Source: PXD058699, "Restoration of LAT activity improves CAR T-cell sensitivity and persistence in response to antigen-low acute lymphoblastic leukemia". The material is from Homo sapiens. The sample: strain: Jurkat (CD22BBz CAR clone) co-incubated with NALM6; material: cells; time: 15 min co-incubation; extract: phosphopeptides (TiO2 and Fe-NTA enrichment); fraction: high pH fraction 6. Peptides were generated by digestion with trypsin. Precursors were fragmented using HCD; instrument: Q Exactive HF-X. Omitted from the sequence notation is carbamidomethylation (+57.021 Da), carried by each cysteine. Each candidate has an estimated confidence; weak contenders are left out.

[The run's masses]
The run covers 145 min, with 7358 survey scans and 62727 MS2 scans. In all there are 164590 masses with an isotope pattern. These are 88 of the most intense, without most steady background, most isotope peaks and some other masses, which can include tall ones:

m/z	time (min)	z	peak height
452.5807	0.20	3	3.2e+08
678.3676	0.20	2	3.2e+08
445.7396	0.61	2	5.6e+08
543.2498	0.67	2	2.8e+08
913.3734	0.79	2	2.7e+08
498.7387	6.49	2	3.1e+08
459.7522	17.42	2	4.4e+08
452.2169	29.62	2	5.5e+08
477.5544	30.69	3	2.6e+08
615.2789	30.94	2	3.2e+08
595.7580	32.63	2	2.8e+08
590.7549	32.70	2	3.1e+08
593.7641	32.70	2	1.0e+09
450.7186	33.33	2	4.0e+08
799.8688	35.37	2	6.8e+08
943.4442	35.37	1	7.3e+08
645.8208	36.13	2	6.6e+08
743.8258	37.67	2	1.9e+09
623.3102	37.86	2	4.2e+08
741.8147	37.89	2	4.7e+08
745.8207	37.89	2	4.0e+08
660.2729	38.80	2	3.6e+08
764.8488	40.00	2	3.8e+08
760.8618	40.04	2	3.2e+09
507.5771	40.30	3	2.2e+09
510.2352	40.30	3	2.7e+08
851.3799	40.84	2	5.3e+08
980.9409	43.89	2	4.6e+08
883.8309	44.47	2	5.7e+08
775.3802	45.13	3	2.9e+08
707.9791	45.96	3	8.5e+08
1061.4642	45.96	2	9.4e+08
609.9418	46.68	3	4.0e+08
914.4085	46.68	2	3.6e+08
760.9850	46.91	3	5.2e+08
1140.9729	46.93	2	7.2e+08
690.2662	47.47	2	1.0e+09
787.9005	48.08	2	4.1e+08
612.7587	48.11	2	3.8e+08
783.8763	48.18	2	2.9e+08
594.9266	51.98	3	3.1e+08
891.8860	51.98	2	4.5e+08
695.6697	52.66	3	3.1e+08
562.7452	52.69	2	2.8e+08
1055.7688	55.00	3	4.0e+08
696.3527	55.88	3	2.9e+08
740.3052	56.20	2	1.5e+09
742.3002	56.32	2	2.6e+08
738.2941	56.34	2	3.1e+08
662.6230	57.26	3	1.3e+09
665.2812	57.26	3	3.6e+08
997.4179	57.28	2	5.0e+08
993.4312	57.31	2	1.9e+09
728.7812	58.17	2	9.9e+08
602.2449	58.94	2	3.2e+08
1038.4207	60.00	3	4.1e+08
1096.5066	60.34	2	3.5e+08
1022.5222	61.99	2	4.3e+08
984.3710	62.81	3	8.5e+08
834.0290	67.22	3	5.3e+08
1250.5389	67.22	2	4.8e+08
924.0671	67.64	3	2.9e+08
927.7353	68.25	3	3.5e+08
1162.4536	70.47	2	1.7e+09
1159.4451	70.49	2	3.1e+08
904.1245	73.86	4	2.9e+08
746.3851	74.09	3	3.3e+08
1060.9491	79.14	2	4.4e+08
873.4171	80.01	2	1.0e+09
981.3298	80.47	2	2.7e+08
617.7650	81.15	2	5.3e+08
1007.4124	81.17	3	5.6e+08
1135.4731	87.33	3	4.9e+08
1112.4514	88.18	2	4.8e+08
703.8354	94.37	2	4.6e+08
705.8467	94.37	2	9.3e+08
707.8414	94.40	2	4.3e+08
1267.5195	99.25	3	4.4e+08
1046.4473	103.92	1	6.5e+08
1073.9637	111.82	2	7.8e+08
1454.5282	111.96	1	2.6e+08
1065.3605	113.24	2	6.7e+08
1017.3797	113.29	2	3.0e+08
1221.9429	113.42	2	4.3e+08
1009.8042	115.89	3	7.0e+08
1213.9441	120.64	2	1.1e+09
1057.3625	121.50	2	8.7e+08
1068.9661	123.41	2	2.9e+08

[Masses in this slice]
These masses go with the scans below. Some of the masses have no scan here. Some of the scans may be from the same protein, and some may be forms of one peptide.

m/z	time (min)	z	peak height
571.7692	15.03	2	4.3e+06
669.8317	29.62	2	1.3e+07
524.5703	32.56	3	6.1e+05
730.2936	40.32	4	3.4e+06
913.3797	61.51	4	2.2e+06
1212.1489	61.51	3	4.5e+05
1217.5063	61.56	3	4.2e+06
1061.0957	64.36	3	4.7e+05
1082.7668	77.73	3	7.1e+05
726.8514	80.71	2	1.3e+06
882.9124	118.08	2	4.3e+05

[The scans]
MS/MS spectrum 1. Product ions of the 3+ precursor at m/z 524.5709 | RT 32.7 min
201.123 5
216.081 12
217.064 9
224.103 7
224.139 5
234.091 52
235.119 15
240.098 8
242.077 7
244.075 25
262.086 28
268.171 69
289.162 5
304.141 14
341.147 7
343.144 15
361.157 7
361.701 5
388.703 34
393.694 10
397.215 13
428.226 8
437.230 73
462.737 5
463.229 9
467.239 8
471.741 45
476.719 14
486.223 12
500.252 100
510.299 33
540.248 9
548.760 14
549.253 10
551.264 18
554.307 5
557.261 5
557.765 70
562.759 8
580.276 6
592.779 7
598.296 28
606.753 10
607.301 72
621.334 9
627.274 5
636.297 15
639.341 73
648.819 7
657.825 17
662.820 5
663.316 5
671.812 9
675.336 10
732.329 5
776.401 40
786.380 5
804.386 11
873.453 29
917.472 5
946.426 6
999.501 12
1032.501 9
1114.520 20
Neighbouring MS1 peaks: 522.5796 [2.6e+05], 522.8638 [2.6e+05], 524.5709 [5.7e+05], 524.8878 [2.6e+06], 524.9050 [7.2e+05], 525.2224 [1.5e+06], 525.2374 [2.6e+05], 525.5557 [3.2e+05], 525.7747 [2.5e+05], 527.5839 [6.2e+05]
Assignment: LASTS(ph)DIEEKENR
ID confidence: favoured, 80%
Alternative assignments: LAS(ph)TSDIEEKENR (outside chance, 10%)
From: Protein phosphatase 1 regulatory subunit 12A (PPP1R12A, O14974)
Fragment assignments under the best match: 289.162: y2, 393.694: y6-H2O++, 551.264: y9-H3PO4++, 557.261: b6-H3PO4, 675.336: y5, 786.380: y6-H2O, 804.386: y6, 917.472: y7, 1032.501: y8

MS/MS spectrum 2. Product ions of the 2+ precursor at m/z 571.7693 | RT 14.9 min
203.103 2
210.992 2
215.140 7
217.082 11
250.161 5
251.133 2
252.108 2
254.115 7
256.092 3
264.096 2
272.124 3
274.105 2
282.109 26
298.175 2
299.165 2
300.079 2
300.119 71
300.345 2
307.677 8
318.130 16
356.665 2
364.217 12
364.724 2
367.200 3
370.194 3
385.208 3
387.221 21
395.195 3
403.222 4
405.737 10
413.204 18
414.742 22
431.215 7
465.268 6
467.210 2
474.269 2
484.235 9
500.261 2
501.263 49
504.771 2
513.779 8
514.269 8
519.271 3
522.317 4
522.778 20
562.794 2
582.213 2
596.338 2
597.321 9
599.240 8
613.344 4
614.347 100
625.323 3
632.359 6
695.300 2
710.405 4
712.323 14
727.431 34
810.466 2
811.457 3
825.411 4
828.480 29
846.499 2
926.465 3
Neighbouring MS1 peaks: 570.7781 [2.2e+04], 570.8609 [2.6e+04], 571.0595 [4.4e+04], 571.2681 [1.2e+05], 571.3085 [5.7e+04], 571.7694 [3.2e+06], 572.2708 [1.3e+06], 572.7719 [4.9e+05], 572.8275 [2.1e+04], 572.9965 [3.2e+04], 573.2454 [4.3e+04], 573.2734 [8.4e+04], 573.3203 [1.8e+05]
Assignment: DTTIINHS(ph)R(+6)
ID confidence: secure, 99%
From: Angiomotin-like protein 1 (AMOTL1, Q8IY63)
Fragment assignments: 203.103: internal TT, 215.140: internal TI, 217.082: b2, 250.161: y2-H3PO4, 251.133: y4-H3PO4++, 252.108: internal NH, 300.119: y4++, 307.677: y5-H3PO4++, 318.130: b3, 356.665: y5++, 364.217: y6-H3PO4++, 387.221: y3-H3PO4, 403.222: a4, 413.204: y6++, 414.742: y7-H3PO4++, 431.215: b4, 465.268: y8-H3PO4++, 501.263: y4-H3PO4, 522.778: prec-H3PO4++, 582.213: y4-NH3, 599.240: y4, 614.347: y5-H3PO4, 695.300: y5-NH3, 712.323: y5, 727.431: y6-H3PO4, 825.411: y6, 828.480: y7-H3PO4, 926.465: y7

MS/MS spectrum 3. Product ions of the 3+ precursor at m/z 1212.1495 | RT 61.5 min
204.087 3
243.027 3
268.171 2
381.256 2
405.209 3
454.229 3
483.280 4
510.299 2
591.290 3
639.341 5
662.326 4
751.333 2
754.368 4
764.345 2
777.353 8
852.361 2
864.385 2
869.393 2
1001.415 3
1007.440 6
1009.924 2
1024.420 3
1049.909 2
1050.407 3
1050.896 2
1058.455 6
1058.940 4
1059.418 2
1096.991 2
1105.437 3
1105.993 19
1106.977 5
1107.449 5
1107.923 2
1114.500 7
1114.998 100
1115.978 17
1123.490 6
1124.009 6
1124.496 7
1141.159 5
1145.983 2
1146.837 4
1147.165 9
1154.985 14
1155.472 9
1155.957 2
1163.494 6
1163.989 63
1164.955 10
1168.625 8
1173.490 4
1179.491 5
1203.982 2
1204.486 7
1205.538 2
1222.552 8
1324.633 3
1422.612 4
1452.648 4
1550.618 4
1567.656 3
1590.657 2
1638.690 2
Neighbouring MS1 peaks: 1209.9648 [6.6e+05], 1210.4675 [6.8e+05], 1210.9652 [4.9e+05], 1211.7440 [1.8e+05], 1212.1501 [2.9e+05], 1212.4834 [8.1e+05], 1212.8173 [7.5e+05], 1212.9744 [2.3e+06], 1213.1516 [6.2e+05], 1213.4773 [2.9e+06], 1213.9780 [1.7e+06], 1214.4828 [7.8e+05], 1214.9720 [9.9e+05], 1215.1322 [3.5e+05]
Assignment: RRS(ph)TGVSFWTQDSDENEQEQQS(ph)DTEEGSNK
ID confidence: outside chance, 20%
Alternative assignments: RRSTGVS(ph)FWTQDSDENEQEQQS(ph)DTEEGSNK (outside chance, 20%); RRST(ph)GVSFWTQDSDENEQEQQS(ph)DTEEGSNK (outside chance, 10%); RRSTGVSFWT(ph)QDSDENEQEQQS(ph)DTEEGSNK (outside chance, 5%)
From: Protein phosphatase 1 regulatory subunit 12A (PPP1R12A, O14974), if the peptide is right
Fragment assignments under the best match: 405.209: y4, 483.280: b4-H3PO4, 751.333: b12++, 764.345: y7, 852.361: b14++, 1179.491: prec-H3PO4+++, 1204.486: y11-H3PO4, 1590.657: y14-H3PO4

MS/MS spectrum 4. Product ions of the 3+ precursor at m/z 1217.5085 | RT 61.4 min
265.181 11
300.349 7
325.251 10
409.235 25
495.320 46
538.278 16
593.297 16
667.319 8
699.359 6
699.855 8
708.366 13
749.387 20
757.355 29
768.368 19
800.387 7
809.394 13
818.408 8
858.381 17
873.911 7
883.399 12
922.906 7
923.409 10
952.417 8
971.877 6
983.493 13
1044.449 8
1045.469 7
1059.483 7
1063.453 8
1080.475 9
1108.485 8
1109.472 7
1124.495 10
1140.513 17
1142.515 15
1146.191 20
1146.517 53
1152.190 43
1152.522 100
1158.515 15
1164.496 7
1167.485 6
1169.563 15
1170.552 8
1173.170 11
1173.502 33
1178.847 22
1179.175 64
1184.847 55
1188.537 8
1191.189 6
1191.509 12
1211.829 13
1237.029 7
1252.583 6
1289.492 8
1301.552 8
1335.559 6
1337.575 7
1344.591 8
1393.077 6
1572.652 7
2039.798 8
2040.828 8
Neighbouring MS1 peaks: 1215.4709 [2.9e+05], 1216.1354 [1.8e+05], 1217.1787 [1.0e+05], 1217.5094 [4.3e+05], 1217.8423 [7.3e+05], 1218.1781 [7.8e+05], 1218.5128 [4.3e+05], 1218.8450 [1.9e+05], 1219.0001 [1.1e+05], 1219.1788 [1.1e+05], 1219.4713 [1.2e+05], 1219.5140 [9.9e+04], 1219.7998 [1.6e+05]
Assignment: R(+6)R(+6)S(ph)TGVSFWTQDSDENEQEQQS(ph)DTEEGSNK(+4)
ID confidence: favoured, 75%
Alternative assignments: R(+6)R(+6)ST(ph)GVSFWTQDSDENEQEQQS(ph)DTEEGSNK(+4) (outside chance, 20%)
From: Protein phosphatase 1 regulatory subunit 12A (PPP1R12A, O14974)
Fragment assignments under the best match: 265.181: y2, 325.251: b2, 409.235: y4, 495.320: b4-H3PO4, 538.278: y5, 593.297: b4, 667.319: y6, 708.366: b12-H3PO4++, 749.387: b6, 757.355: b12++, 768.368: y7, 809.394: b14-H3PO4++, 818.408: b7-H2O, 858.381: b14++, 873.911: b15-H3PO4++, 883.399: y8, 922.906: b15++, 923.409: b15++ M+1, 952.417: y9-H3PO4, 983.493: b8, 1044.449: b17++, 1059.483: b18-H3PO4++, 1080.475: y10-H3PO4, 1108.485: b18++, 1164.496: b19-NH3++, 1169.563: b9, 1184.847: prec-H3PO4+++, 1211.829: prec-NH3+++, 1237.029: b20++, 1289.492: y11-NH3, 1335.559: b22-H3PO4++, 1337.575: y12-H3PO4, 1393.077: b23-H3PO4++, 1572.652: b26-H3PO4++

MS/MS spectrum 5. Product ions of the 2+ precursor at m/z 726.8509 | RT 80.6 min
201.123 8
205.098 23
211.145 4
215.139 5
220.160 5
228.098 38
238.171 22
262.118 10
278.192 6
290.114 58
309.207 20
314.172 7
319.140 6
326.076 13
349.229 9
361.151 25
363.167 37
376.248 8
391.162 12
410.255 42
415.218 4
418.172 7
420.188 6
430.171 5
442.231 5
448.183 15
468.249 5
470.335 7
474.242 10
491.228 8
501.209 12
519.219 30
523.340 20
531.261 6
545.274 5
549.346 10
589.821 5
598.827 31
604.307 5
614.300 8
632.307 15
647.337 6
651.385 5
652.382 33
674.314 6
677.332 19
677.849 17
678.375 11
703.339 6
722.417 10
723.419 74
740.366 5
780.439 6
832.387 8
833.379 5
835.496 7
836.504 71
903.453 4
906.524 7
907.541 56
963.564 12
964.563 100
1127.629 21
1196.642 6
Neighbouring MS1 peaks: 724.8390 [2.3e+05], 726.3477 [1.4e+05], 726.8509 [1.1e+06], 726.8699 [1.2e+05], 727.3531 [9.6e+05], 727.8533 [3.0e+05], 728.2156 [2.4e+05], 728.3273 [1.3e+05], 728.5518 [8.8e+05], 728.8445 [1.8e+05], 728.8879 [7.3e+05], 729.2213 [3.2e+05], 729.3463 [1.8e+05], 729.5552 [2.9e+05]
Assignment: TGS(ph)YGALAEITASK(+4)
ID confidence: probable, 95%
From: Protein phosphatase 1 regulatory subunit 12A (PPP1R12A, O14974)
Fragment assignments: 215.139: internal IT, 220.160: y2-H2O, 228.098: b3-H3PO4, 238.171: y2, 309.207: y3, 314.172: internal LAE, 326.076: b3, 391.162: b4-H3PO4, 410.255: y4, 415.218: internal AEIT, 448.183: b5-H3PO4, 519.219: b6-H3PO4, 523.340: y5, 598.827: y12-H3PO4++, 632.307: b7-H3PO4, 652.382: y6, 703.339: b8-H3PO4, 723.419: y7, 832.387: b9-H3PO4, 836.504: y8, 907.541: y9, 964.563: y10, 1127.629: y11, 1196.642: y12-H3PO4

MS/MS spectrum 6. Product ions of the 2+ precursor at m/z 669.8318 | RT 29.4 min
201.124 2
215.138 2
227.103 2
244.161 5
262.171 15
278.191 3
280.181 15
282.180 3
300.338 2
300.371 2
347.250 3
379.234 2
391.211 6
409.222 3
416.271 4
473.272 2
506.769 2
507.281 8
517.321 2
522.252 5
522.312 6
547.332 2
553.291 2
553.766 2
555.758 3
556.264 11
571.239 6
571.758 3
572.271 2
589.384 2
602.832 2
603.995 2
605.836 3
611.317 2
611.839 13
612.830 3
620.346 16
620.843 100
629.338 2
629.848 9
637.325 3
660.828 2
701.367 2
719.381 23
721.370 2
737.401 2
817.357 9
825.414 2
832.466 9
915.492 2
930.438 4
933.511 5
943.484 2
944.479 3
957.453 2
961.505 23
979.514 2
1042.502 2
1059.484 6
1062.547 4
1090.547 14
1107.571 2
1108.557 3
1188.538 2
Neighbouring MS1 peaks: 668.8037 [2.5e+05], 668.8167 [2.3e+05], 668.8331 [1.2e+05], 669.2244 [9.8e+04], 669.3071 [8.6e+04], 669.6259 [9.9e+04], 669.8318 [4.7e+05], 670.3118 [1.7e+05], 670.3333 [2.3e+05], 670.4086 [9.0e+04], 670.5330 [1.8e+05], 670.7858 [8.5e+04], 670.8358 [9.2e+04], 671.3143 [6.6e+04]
Assignment: R(+6)LAS(ph)TSDIEEK(+4)
ID confidence: secure, 98%
From: Protein phosphatase 1 regulatory subunit 12A (PPP1R12A, O14974)
Fragment assignments: 262.171: y2-H2O, 280.181: y2, 347.250: b3, 391.211: y3-H2O, 409.222: y3, 416.271: b4-H3PO4, 517.321: b5-H3PO4, 522.312: y4, 620.843: prec-H3PO4++, 660.828: prec-H2O++, 719.381: b7-H3PO4, 817.357: b7, 825.414: y7, 832.466: b8-H3PO4, 930.438: b8, 961.505: b9-H3PO4, 1059.484: b9, 1090.547: b10-H3PO4, 1188.538: b10

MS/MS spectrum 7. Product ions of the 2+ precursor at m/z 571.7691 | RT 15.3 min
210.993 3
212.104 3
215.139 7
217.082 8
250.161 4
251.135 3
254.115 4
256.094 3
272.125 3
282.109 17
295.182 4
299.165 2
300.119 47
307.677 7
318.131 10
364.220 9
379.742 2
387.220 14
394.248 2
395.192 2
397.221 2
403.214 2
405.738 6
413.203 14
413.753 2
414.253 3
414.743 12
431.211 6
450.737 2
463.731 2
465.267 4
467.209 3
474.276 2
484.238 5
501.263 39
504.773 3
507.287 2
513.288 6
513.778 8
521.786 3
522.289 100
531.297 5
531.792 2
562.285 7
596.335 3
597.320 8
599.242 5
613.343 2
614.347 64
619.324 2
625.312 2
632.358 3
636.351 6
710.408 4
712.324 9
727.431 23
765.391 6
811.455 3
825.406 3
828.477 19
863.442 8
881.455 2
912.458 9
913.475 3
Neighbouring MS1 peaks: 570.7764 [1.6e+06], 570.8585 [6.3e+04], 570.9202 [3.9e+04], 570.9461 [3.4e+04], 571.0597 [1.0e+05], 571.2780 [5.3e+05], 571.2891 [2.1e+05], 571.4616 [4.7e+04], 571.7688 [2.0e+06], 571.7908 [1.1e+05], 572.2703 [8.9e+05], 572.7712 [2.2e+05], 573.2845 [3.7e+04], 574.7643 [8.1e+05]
Same precursor as scan 2 and at about the same time. Recurring here: scan 2's b2, b3, b4, y4, y4++, y5, y6 and y6++.
Assignment: DTTIINHS(ph)R(+6)
ID confidence: secure, 99%
From: Angiomotin-like protein 1 (AMOTL1, Q8IY63)
Fragment assignments: 215.139: internal TI, 217.082: b2, 250.161: y2-H3PO4, 251.135: y4-H3PO4++, 300.119: y4++, 307.677: y5-H3PO4++, 318.131: b3, 364.220: y6-H3PO4++, 387.220: y3-H3PO4, 413.203: y6++, 414.743: y7-H3PO4++, 431.211: b4, 463.731: y7++, 465.267: y8-H3PO4++, 501.263: y4-H3PO4, 599.242: y4, 614.347: y5-H3PO4, 712.324: y5, 727.431: y6-H3PO4, 825.406: y6, 828.477: y7-H3PO4

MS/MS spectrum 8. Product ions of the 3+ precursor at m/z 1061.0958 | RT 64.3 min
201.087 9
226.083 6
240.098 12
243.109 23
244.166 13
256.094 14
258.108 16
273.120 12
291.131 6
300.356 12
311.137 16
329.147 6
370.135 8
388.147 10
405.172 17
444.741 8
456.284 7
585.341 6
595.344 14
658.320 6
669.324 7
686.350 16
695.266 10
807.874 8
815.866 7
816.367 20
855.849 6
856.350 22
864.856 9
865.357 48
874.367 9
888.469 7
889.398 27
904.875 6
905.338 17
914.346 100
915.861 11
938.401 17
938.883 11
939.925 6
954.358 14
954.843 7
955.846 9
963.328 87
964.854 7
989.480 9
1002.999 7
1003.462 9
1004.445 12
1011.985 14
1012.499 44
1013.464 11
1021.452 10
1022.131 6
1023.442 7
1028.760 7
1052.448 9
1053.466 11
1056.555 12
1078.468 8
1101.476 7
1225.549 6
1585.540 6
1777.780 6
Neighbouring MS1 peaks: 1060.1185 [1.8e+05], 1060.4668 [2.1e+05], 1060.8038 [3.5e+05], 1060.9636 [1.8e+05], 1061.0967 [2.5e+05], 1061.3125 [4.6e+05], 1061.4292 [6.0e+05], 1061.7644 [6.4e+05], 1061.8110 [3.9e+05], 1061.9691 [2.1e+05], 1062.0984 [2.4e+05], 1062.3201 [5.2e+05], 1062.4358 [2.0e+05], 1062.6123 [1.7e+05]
Assignment: EQAEGS(ph)EPTSGTEGPEHSVNGPAS(ph)PALNQGS
ID confidence: outside chance, 25%
Alternative assignments: EQAEGSEPTS(ph)GTEGPEHSVNGPAS(ph)PALNQGS (outside chance, 5%); EQAEGSEPT(ph)SGTEGPEHSVNGPAS(ph)PALNQGS (outside chance, 5%); EQAEGSEPTSGTEGPEHS(ph)VNGPAS(ph)PALNQGS (outside chance, 5%)
From: Receptor-type tyrosine-protein phosphatase C (PTPRC, P08575), if the peptide is right
Fragment assignments under the best match: 240.098: b2-H2O, 258.108: b2, 273.120: y3-H2O, 291.131: y3, 311.137: b3-H2O, 329.147: b3, 388.147: y4-NH3, 405.172: y4, 669.324: y7-NH3, 686.350: y7, 1021.452: y10, 1078.468: y11

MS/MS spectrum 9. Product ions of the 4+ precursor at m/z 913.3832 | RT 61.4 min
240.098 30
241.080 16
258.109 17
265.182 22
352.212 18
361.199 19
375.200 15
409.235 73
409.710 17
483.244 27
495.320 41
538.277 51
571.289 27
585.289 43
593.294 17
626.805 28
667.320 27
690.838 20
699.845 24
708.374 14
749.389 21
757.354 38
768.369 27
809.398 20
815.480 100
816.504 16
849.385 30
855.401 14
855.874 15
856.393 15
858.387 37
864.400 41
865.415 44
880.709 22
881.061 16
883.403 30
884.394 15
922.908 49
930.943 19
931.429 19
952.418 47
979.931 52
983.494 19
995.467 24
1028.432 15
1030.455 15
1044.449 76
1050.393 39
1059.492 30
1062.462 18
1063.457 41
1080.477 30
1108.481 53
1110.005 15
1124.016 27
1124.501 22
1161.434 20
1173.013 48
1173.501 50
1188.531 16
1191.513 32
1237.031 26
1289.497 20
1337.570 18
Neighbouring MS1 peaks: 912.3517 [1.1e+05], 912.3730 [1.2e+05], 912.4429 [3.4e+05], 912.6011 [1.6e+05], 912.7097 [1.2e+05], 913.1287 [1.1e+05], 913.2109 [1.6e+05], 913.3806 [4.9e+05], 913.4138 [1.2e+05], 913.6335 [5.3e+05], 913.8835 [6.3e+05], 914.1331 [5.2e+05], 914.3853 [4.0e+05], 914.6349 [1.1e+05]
Assignment: R(+6)R(+6)S(ph)TGVSFWTQDSDENEQEQQS(ph)DTEEGSNK(+4)
ID confidence: favoured, 65%
Alternative assignments: R(+6)R(+6)ST(ph)GVSFWTQDSDENEQEQQS(ph)DTEEGSNK(+4) (outside chance, 25%); R(+6)R(+6)STGVS(ph)FWTQDSDENEQEQQS(ph)DTEEGSNK(+4) (outside chance, 5%)
From: Protein phosphatase 1 regulatory subunit 12A (PPP1R12A, O14974)
Fragment assignments under the best match: 240.098: internal EQ-H2O, 258.109: internal EQ, 265.182: y2, 352.212: y3, 375.200: b6++, 409.235: y4, 409.710: b7-H2O++, 483.244: b8-H2O++, 495.320: b4-H3PO4, 538.277: y5, 585.289: b9++, 593.294: b4, 626.805: b10-H2O++, 667.320: y6, 690.838: b11-H2O++, 699.845: b11++, 708.374: b12-H3PO4++, 749.389: b6, 757.354: b12++, 768.369: y7, 809.398: b14-H3PO4++, 849.385: b14-H2O++, 858.387: b14++, 883.403: y8, 922.908: b15++, 930.943: b16-H3PO4++, 952.418: y9-H3PO4, 979.931: b16++, 983.494: b8, 995.467: b17-H3PO4++, 1044.449: b17++, 1050.393: y9, 1059.492: b18-H3PO4++, 1080.477: y10-H3PO4, 1108.481: b18++, 1124.016: b19-H3PO4++, 1161.434: y10-NH3, 1173.013: b19++, 1237.031: b20++, 1289.497: y11-NH3, 1337.570: y12-H3PO4

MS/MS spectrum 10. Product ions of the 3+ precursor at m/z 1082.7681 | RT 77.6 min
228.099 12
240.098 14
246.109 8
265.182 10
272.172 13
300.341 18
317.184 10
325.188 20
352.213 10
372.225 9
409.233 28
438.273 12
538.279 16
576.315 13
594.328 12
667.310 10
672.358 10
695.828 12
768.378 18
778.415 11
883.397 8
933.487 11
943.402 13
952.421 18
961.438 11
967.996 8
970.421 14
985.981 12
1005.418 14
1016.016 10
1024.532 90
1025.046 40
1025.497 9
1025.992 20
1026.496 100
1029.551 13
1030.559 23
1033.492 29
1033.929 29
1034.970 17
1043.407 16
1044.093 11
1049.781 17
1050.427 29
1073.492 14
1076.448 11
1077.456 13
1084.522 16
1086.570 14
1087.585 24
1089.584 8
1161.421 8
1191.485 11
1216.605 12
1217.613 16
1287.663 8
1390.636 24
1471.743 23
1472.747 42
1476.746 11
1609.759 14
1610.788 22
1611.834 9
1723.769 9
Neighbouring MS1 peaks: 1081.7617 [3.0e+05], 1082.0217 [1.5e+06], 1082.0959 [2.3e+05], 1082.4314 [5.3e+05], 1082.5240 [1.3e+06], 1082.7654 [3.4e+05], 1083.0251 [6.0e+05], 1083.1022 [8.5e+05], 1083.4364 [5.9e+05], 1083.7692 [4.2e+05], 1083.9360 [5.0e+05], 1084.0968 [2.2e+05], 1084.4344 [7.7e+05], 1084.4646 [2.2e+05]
Assignment: STGVS(ph)FWTQDSDENEQEQQSDTEEGSNK(+4)
ID confidence: outside chance, 35%
Alternative assignments: STGVSFWTQDSDENEQEQQS(ph)DTEEGSNK(+4) (outside chance, 30%); S(ph)TGVSFWTQDSDENEQEQQSDTEEGSNK(+4) (outside chance, 10%); STGVSFWT(ph)QDSDENEQEQQSDTEEGSNK(+4) (outside chance, 10%)
From: Protein phosphatase 1 regulatory subunit 12A (PPP1R12A, O14974), if the peptide is right
Fragment assignments under the best match: 228.099: b3-H2O, 246.109: b3, 265.182: y2, 352.213: y3, 409.233: y4, 538.279: y5, 667.310: y6, 768.378: y7, 883.397: y8, 952.421: y9-H2O, 970.421: y9

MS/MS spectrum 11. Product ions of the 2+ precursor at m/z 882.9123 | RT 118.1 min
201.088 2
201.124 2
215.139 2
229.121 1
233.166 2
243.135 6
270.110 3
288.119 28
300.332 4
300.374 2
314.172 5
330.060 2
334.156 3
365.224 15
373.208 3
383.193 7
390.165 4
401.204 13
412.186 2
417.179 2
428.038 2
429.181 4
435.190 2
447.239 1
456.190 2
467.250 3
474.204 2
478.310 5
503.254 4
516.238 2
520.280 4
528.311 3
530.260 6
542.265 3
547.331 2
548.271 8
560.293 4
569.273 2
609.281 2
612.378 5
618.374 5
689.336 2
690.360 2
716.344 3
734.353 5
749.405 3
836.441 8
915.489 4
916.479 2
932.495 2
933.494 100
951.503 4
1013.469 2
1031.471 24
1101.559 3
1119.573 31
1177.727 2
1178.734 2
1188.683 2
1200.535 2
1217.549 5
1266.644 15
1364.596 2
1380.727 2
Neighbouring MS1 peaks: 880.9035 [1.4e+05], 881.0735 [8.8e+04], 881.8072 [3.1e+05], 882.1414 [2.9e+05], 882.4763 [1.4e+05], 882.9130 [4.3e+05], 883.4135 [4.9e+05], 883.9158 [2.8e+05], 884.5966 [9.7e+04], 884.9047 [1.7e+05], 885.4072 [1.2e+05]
Assignment: SAELFWPSMAS(ph)LPSR(+6)
ID confidence: secure, 99%
From: Angiomotin-like protein 1 (AMOTL1, Q8IY63)
Fragment assignments: 201.088: internal AE, 215.139: internal EL-CO, 243.135: internal EL, 270.110: b3-H2O, 288.119: b3, 314.172: internal AEL, 334.156: internal FW, 365.224: y3, 373.208: a4, 383.193: b4-H2O, 401.204: b4, 447.239: internal LFW, 467.250: y9-H3PO4++, 478.310: y4, 516.238: y9++, 520.280: a5, 530.260: b5-H2O, 547.331: y5-H3PO4, 548.271: b5, 560.293: y10-H3PO4++, 609.281: y10++, 618.374: y6-H3PO4, 690.360: y12-H3PO4++, 716.344: y6, 734.353: b6, 749.405: y7-H3PO4, 836.441: y8-H3PO4, 933.494: y9-H3PO4, 1031.471: y9, 1119.573: y10-H3PO4, 1217.549: y10, 1266.644: y11-H3PO4

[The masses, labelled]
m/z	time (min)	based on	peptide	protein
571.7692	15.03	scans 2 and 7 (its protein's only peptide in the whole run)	DTTIINHS(ph)R(+6)	AMOTL1 (rests on one peptide)
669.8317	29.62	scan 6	R(+6)LAS(ph)TSDIEEK(+4)	PPP1R12A
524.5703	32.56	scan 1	LASTS(ph)DIEEKENR (site uncertain)	PPP1R12A
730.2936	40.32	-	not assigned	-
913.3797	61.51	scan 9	R(+6)R(+6)S(ph)TGVSFWTQDSDENEQEQQS(ph)DTEEGSNK(+4) (site uncertain)	PPP1R12A
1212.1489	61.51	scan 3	RRS(ph)TGVSFWTQDSDENEQEQQS(ph)DTEEGSNK (only a guess)	PPP1R12A, if the peptide is right
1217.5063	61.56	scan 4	R(+6)R(+6)S(ph)TGVSFWTQDSDENEQEQQS(ph)DTEEGSNK(+4) (site uncertain)	PPP1R12A
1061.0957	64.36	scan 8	EQAEGS(ph)EPTSGTEGPEHSVNGPAS(ph)PALNQGS (only a guess)	PTPRC, if the peptide is right
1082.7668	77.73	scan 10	STGVS(ph)FWTQDSDENEQEQQSDTEEGSNK(+4) (only a guess)	PPP1R12A, if the peptide is right
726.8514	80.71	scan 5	TGS(ph)YGALAEITASK(+4)	PPP1R12A
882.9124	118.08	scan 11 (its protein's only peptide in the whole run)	SAELFWPSMAS(ph)LPSR(+6)	AMOTL1 (rests on one peptide)

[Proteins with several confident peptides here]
- Scans 1, 4, 5, 6 and 9: 4 peptides of Protein phosphatase 1 regulatory subunit 12A (PPP1R12A, O14974). These scans cover residues 443-456, 504-517 and 850-879 of its 1030 residues. Scans 3 and 10 may belong here too.
- Scans 2, 7 and 11: 2 peptides of Angiomotin-like protein 1 (AMOTL1, Q8IY63). These scans cover residues 713-721 and 882-896 of its 956 residues.